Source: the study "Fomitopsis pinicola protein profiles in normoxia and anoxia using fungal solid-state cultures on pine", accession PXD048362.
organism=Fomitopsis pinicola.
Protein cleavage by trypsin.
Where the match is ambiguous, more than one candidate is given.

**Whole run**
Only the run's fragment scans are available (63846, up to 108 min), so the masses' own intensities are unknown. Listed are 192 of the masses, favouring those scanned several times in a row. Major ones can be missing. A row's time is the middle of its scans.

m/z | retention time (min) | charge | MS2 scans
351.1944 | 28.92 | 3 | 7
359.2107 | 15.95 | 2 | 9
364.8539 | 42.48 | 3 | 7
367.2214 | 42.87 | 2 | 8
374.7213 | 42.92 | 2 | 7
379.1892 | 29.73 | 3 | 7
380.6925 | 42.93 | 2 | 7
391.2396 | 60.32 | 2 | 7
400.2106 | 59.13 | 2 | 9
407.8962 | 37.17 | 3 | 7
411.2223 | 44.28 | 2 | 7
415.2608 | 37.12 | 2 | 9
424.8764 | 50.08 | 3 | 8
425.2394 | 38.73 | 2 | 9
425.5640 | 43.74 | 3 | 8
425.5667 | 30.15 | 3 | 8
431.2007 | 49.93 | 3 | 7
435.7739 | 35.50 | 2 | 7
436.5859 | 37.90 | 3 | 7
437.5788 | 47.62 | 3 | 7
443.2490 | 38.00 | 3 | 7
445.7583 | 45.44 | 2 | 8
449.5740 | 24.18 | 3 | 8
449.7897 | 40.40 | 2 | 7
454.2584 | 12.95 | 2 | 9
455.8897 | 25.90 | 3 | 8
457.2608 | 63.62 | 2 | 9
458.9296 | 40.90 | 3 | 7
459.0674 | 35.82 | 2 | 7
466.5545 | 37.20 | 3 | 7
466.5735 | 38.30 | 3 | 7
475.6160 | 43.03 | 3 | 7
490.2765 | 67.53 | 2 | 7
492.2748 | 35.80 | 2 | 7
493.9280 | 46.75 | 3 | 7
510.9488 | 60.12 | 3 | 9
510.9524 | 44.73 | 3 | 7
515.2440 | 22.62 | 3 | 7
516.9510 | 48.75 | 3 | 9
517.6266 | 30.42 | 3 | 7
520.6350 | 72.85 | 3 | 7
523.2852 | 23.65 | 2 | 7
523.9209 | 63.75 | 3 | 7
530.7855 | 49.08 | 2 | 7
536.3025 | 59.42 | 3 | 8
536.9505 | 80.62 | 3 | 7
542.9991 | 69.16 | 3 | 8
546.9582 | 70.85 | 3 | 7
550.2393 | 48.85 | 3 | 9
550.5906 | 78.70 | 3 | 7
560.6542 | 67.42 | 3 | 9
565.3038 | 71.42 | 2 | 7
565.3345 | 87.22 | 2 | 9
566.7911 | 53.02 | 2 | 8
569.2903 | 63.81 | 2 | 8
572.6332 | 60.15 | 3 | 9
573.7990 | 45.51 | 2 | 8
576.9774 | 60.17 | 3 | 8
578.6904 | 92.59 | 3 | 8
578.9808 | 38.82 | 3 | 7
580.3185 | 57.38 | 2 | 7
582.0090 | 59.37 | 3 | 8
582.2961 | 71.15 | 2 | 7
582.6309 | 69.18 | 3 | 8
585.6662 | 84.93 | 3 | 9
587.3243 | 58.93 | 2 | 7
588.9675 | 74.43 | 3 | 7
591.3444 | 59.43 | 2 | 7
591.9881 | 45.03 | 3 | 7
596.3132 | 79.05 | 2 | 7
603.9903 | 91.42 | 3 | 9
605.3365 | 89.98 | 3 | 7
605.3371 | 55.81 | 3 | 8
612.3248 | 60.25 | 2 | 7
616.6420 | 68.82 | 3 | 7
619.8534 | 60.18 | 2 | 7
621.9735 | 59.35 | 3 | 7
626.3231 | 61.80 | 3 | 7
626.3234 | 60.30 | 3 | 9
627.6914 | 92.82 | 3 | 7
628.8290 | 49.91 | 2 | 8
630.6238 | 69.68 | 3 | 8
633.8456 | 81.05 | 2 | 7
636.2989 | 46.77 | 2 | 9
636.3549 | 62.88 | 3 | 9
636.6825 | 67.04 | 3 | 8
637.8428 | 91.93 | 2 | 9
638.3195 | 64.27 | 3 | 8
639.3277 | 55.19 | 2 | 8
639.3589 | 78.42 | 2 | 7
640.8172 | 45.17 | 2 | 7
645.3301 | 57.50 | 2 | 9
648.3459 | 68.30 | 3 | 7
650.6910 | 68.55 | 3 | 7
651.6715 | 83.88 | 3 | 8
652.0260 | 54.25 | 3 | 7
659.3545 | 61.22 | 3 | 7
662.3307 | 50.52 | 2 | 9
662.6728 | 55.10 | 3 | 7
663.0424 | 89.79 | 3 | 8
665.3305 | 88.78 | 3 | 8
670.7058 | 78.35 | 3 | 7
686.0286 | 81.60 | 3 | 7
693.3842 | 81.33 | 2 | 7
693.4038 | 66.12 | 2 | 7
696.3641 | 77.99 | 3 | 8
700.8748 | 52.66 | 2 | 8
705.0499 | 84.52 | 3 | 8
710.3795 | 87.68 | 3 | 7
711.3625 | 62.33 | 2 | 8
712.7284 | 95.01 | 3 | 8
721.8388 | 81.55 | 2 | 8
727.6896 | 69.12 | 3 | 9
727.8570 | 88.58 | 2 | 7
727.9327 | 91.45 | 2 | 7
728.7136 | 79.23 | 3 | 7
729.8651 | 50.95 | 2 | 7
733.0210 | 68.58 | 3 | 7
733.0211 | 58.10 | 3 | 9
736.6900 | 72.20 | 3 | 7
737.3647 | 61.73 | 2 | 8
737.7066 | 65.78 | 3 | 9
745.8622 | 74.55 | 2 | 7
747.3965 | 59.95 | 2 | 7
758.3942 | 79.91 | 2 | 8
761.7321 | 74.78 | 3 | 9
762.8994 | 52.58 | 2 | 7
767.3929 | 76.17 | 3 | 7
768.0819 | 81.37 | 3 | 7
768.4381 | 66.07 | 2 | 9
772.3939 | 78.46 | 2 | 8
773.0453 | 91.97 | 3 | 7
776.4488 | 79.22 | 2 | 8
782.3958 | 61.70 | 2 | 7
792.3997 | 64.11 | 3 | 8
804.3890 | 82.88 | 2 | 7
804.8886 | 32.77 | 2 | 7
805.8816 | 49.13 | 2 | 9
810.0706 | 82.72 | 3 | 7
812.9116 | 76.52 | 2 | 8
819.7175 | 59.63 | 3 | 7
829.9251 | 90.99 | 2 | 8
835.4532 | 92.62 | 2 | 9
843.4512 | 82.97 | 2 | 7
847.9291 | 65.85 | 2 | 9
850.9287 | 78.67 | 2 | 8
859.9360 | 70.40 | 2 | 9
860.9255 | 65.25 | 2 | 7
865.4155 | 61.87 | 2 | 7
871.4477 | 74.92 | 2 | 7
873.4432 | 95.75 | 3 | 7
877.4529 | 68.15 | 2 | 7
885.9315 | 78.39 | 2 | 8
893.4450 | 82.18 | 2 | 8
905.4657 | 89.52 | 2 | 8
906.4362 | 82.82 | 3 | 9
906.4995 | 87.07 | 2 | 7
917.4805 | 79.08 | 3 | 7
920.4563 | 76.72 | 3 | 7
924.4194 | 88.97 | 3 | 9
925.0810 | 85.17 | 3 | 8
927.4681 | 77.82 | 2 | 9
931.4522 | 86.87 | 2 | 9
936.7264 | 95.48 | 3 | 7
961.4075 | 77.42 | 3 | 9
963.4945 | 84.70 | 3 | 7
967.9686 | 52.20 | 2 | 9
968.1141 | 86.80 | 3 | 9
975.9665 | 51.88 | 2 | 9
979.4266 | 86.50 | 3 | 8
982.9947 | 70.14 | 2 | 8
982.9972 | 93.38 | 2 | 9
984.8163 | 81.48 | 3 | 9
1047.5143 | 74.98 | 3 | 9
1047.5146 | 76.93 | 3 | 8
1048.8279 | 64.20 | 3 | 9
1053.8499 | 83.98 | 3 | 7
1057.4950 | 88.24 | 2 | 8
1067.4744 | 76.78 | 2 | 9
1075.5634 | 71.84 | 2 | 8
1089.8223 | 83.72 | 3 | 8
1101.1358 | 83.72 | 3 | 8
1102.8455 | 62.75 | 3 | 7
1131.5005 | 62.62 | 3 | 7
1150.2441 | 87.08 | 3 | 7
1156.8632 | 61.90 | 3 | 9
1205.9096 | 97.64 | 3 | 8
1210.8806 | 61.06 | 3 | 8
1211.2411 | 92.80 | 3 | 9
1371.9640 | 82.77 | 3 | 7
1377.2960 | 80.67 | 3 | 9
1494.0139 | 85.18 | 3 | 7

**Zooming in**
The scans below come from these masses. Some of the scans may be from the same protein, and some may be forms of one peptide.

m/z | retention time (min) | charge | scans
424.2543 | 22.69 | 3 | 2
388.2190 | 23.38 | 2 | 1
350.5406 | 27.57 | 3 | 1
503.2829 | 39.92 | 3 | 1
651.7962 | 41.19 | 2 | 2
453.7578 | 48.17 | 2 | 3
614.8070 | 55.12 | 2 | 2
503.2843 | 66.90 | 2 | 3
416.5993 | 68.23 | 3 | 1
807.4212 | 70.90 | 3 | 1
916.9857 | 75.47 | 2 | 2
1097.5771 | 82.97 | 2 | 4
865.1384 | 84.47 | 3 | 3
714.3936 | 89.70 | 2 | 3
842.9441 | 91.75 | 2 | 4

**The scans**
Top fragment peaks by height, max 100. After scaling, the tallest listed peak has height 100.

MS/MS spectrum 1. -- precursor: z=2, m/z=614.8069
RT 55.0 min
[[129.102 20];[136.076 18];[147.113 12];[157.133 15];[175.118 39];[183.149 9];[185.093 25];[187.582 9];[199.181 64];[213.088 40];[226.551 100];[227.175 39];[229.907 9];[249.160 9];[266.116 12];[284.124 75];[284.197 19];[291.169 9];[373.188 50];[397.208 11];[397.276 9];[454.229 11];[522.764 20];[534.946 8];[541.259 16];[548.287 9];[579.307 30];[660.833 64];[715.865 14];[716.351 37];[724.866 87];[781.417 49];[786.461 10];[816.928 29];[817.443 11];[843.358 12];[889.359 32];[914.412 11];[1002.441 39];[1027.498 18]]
Best candidate: LILGC(+57.02)MSYGSK 0.75; alternatively IILGC(+57.02)MSYGSK 0.25
These differ only by I and L, which have the same mass.
Fragment annotation, taking the likeliest candidate: y1-H2O (129.102) | imm. Y (136.076) | y1 (147.113) | a2 (199.181) | b2 (227.175) | internal-ILG (284.197) | y3 (291.169) | b4 (397.276) | y4 (454.229) | y5 (541.259) | y8 (889.359) | y9 (1002.441)

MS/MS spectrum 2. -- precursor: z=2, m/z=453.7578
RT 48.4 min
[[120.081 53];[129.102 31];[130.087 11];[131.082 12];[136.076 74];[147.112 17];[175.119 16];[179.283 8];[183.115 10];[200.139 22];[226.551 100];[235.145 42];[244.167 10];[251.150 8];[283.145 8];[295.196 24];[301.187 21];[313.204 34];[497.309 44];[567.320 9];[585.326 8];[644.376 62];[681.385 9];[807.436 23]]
Best candidate: VYFPVGPK 0.99
Fragment annotation: imm. F (120.081) | y1-H2O (129.102) | y1-NH3 (130.087) | imm. Y (136.076) | y1 (147.112) | a2 (235.145) | y2 (244.167) | y3 (301.187) | y5 (497.309) | y6 (644.376) | y7 (807.436)

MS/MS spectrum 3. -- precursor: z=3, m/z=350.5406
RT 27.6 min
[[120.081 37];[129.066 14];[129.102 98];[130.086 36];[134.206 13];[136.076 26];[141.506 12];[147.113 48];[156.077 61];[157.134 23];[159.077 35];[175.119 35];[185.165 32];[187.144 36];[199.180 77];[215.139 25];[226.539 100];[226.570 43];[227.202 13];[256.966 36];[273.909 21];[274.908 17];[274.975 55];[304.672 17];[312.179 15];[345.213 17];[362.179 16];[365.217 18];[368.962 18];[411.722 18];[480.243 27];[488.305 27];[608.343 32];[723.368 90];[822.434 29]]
Best candidate: IIVDKDFAK with an M+1 precursor 0.99
Fragment annotation: imm. F (120.081) | y1-H2O (129.102) | y1-NH3 (130.086) | y1 (147.113) | a2 (199.180) | y5++ (304.672) | y3 (365.217) | y7++ (411.722) | y4 (480.243) | y5 (608.343) | y6 (723.368) | y7 (822.434)

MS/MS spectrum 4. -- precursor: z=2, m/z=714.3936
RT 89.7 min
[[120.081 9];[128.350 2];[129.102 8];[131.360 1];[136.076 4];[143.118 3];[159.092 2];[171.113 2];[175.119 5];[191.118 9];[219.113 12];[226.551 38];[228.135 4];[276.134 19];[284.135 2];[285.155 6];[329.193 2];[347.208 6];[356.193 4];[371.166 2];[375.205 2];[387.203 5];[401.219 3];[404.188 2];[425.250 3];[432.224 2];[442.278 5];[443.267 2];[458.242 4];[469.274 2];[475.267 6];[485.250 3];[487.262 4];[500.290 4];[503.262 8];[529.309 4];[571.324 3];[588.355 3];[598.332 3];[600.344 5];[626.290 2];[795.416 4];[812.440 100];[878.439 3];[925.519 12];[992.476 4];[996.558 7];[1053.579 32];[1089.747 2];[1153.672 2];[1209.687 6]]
Best candidate: AFGVGAIPWSPLGR 0.99
Fragment annotation: imm. F (120.081) | internal-LG-CO (143.118) | imm. W (159.092) | internal-LG (171.113) | y1 (175.119) | a2 (191.118) | b2 (219.113) | internal-VGA (228.135) | b3 (276.134) | internal-GVGA (285.155) | a4 (347.208) | b4 (375.205) | y4-NH3 (425.250) | b5 (432.224) | y4 (442.278) | a6 (475.267) | b6-H2O (485.250) | b6 (503.262) | y5 (529.309) | b7-H2O (598.332) | y7-NH3 (795.416) | y7 (812.440) | y8 (925.519) | y9 (996.558) | y10 (1053.579) | y12 (1209.687)

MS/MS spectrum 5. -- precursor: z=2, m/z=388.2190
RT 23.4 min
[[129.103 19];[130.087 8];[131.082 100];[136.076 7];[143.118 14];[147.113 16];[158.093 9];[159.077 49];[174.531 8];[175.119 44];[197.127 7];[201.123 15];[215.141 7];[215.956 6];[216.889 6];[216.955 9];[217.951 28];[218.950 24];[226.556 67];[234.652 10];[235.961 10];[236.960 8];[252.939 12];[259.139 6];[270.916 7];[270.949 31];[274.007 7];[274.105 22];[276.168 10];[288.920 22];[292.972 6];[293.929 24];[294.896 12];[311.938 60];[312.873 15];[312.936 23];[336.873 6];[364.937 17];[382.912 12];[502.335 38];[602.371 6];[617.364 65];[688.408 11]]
Best candidate: SADILTR 0.95
Fragment annotation: a2 (131.082) | y1-NH3 (158.093) | b2 (159.077) | y1 (175.119) | internal-LT (215.141) | y2-NH3 (259.139) | b3 (274.105) | y2 (276.168) | y4 (502.335) | y5 (617.364) | y6 (688.408)

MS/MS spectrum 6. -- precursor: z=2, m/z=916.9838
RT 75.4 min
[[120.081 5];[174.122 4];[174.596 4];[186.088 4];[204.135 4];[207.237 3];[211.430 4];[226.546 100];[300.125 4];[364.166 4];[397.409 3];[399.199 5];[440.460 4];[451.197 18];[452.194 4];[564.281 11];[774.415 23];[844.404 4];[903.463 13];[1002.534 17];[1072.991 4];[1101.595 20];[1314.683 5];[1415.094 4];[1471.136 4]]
Best candidate: FSVGQNVVVEPLISC(+57.02)GK 0.99
Fragment annotation: imm. F (120.081) | internal-GQ (186.088) | y2 (204.135) | y3 (364.166) | internal-VGQN (399.199) | y4 (451.197) | y5 (564.281) | y7 (774.415) | y8 (903.463) | y9 (1002.534) | y10 (1101.595)

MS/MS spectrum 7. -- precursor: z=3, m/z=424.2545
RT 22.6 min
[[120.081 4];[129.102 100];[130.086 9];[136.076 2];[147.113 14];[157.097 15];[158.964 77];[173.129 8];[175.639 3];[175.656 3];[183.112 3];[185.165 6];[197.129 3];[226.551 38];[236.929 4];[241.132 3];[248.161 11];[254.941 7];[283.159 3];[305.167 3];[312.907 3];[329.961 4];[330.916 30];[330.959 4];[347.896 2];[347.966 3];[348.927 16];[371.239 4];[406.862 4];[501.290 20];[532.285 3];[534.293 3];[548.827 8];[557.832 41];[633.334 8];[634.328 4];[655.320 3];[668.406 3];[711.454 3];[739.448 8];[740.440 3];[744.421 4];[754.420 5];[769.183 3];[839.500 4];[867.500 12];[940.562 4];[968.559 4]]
Best candidate: GVLTRPLSAQTK 0.99
Fragment annotation: a2 (129.102) | y1-NH3 (130.086) | y1 (147.113) | b2 (157.097) | y2 (248.161) | internal-LTR (371.239) | y9++ (501.290) | y5 (534.293) | y10-H2O++ (548.827) | y10++ (557.832) | y7 (744.421)

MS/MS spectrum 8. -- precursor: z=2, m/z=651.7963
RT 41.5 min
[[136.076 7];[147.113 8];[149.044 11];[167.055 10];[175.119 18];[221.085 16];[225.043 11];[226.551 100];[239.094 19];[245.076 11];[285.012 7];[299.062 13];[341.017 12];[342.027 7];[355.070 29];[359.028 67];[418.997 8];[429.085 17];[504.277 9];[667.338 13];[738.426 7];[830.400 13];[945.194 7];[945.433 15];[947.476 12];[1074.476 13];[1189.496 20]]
Best candidate: IDEDYYTVER 0.99
Fragment annotation: imm. Y (136.076) | y1 (175.119) | y4 (504.277) | y5 (667.338) | y6 (830.400) | y7 (945.433) | y8 (1074.476) | y9 (1189.496)

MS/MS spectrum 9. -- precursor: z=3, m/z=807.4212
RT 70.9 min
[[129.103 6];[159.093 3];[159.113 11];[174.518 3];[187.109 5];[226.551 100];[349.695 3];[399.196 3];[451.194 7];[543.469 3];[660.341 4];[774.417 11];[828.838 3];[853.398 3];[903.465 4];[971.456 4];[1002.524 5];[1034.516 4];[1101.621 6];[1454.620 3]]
Against scan 6, this peptide measures about 587.29 Da heavier. The peaks in common include scan 6's y4, y7, y8 and y9.
Best candidate: SVDASKFSVGQNVVVEPLISC(+57.02)GK 0.90
Fragment annotation: y1-H2O (129.103) | a2 (159.113) | b2 (187.109) | y4 (451.194) | b13++ (660.341) | y7 (774.417) | y8 (903.465) | y9 (1002.524)

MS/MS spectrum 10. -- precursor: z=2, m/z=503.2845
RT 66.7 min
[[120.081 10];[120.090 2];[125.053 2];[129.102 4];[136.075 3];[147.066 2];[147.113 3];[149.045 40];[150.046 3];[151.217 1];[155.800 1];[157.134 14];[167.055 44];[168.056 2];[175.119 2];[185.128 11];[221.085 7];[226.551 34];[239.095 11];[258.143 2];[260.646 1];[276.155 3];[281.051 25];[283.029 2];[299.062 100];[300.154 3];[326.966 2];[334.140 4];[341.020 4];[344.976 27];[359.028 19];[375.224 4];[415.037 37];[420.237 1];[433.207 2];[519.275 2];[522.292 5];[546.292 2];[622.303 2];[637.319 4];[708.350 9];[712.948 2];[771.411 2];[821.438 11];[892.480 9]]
Best candidate: IALADFVEK 0.99
Fragment annotation: imm. F (120.081) | y1-H2O (129.102) | y1 (147.113) | a2 (157.134) | b2 (185.128) | y2-H2O (258.143) | y2 (276.155) | y3 (375.224) | y4 (522.292) | y5 (637.319) | y6 (708.350) | y7 (821.438) | y8 (892.480)

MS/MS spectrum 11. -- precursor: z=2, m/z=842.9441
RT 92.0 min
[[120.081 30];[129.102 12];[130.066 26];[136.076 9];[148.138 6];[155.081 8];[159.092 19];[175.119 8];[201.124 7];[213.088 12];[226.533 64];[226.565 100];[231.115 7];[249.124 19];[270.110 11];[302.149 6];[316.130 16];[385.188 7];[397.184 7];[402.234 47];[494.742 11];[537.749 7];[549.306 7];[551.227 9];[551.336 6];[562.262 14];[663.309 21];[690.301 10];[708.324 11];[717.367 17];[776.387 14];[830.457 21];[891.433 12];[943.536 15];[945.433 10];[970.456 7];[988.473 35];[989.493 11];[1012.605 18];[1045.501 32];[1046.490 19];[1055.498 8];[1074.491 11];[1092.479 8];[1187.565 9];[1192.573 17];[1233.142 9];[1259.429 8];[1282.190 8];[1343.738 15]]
Best candidate: EWIQTWTTHLLTR 0.25; alternatively DPGADEKALWVQAKR with an M+1 precursor 0.05
More than one sequence is compatible with the scan.
Fragment annotation, taking the likeliest candidate: imm. W (159.092) | y1 (175.119) | b2 (316.130) | b7 (945.433) | b8 (1046.490)
Looks chimeric with: EFSDKTPWTIMFGPDLTC(+57.02)PGTK (3+), giving y4 (402.234) | y5 (562.262) | y6 (663.309) | b6 (708.324) | y9 (988.473) | y10 (1045.501) | y11 (1192.573)

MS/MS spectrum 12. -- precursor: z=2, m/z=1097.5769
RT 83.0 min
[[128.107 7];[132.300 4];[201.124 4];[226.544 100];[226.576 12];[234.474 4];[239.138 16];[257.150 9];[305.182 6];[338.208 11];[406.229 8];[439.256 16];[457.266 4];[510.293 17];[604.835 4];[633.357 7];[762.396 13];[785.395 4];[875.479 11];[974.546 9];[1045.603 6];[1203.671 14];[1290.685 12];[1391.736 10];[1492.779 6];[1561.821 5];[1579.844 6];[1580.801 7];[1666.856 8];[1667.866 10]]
Best candidate: SLQKAM(+15.99)SLM(+15.99)SVDEVIAQAKL 0.60
Fragment annotation: b2 (201.124) | b7 (762.396) | b8 (875.479) | y15 (1666.856) | y15 isotope (1667.866)

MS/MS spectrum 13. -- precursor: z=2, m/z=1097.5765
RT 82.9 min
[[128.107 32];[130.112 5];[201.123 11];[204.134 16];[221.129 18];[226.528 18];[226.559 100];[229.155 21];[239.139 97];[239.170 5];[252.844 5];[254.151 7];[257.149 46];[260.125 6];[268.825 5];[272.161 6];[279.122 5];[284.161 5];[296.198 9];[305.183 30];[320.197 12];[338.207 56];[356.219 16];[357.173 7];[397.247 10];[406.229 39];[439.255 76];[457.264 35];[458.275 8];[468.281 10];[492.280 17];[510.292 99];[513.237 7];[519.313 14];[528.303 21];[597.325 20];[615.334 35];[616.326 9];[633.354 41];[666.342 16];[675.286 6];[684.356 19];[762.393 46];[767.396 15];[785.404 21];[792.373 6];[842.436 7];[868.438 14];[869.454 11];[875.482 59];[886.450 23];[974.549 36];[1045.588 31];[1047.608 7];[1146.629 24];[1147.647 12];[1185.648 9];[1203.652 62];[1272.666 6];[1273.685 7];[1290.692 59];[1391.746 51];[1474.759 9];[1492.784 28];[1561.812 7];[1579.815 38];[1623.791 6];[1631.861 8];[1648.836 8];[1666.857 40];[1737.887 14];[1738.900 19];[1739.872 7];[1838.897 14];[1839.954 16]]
Best candidate: SLQKAM(+15.99)SLM(+15.99)SVDEVIAQAKL 0.90
Fragment annotation: b2 (201.123) | b7 (762.393) | b16++ (868.438) | y16++ (869.454) | b8 (875.482) | y15-H2O (1648.836) | y15 (1666.857) | y16 (1737.887) | y16 isotope (1738.900)

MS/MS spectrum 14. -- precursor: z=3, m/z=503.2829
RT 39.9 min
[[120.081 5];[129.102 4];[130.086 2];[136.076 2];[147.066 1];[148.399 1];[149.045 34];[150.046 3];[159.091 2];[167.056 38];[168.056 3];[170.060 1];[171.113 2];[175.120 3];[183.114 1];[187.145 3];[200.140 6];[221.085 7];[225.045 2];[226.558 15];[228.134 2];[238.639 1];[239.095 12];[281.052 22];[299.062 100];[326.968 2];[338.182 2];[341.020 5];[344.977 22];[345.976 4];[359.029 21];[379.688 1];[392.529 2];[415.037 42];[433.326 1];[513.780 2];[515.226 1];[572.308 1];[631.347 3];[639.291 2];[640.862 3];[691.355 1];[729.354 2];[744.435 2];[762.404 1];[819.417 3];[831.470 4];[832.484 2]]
Best candidate: NLVGVGHSLGGGTLAR 0.90
Fragment annotation: y1 (175.120) | a2 (200.140) | b2 (228.134) | y7 (631.347) | y14++ (640.862) | y8 (744.435) | y9 (831.470)

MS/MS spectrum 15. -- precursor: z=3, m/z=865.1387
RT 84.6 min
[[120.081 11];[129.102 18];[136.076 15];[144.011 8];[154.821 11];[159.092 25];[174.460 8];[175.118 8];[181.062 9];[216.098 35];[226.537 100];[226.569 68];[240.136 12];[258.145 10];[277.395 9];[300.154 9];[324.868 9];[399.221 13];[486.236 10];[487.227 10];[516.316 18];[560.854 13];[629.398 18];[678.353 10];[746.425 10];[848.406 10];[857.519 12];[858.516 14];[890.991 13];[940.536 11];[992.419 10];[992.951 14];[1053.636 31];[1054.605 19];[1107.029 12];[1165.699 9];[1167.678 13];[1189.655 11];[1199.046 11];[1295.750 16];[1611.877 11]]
Best candidate: SQGNVVEVAVWEKNPVIDIGALQK 0.90
Fragment annotation: y1-H2O (129.102) | imm. W (159.092) | b2 (216.098) | y2-NH3 (258.145) | internal-EVA (300.154) | b5 (486.236) | y5 (516.316) | y6 (629.398) | y8 (857.519) | y16++ (890.991) | y17++ (940.536) | y10 (1053.636) | y19++ (1054.605) | y11 (1167.678) | y22++ (1189.655) | y12 (1295.750)

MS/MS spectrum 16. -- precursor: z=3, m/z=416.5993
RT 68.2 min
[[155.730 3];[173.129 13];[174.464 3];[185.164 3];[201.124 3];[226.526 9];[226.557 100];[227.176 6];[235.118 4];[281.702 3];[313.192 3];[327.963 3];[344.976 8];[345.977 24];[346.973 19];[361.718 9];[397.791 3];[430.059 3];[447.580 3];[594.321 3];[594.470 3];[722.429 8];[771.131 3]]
Best candidate: SLLLVPHILSR 0.90
Fragment annotation: a2 (173.129) | b2 (201.124) | y5++ (313.192) | y6++ (361.718) | y6 (722.429)

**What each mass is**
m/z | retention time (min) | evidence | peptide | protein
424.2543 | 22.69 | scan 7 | GVLTRPLSAQTK | NADP-dependent oxidoreductase domain-containing protein (S8DNT8)
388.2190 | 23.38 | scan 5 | SADILTR | Uncharacterized protein (S8FNU8)
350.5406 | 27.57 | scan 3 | IIVDKDFAK with an M+1 precursor | Uncharacterized protein (S8FNU8)
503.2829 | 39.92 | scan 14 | NLVGVGHSLGGGTLAR | AB hydrolase-1 domain-containing protein (S8EMD7)
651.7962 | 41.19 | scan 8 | IDEDYYTVER | Uncharacterized protein (S8FNU8)
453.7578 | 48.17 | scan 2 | VYFPVGPK | NADP-dependent oxidoreductase domain-containing protein (S8DNT8)
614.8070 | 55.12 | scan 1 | LILGC(+57.02)MSYGSK (I or L uncertain) | NADP-dependent oxidoreductase domain-containing protein (S8DNT8)
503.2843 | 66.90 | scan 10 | IALADFVEK | Enoyl reductase (ER) domain-containing protein (S8EJ12)
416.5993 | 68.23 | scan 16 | SLLLVPHILSR | Uncharacterized protein (S8FNU8)
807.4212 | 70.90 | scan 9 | SVDASKFSVGQNVVVEPLISC(+57.02)GK | Enoyl reductase (ER) domain-containing protein (S8EJ12)
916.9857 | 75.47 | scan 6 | FSVGQNVVVEPLISC(+57.02)GK | Enoyl reductase (ER) domain-containing protein (S8EJ12)
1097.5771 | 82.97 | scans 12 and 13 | SLQKAM(+15.99)SLM(+15.99)SVDEVIAQAKL | 2-nitropropane dioxygenase (A0A165Q5Q9)
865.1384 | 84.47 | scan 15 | SQGNVVEVAVWEKNPVIDIGALQK | Enoyl reductase (ER) domain-containing protein (S8EJ12)
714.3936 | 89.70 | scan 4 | AFGVGAIPWSPLGR | NADP-dependent oxidoreductase domain-containing protein (S8DNT8)
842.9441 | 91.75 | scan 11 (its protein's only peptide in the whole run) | EWIQTWTTHLLTR (only a guess) | Serine/threonine-protein kinase MEC1 (S8E0S2), if the peptide is right (rests on one peptide)

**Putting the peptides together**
- Scans 1, 2, 4 and 7: 4 peptides of NADP-dependent oxidoreductase domain-containing protein (FOMPIDRAFT_1026259, S8DNT8, Fomitopsis schrenkii). These scans cover residues 23-33, 96-103 and 227-252 of its 346 residues.
- Scans 3, 5, 8 and 16: 4 peptides of Uncharacterized protein (FOMPIDRAFT_1123433, S8FNU8, Fomitopsis schrenkii). These scans cover residues 143-153, 177-192 and 522-531 of its 572 residues.
- Scans 6, 9, 10 and 15: 4 peptides of Enoyl reductase (ER) domain-containing protein (FOMPIDRAFT_1116715, S8EJ12, Fomitopsis schrenkii). These scans cover residues 80-102, 260-283 and 321-329 of its 346 residues.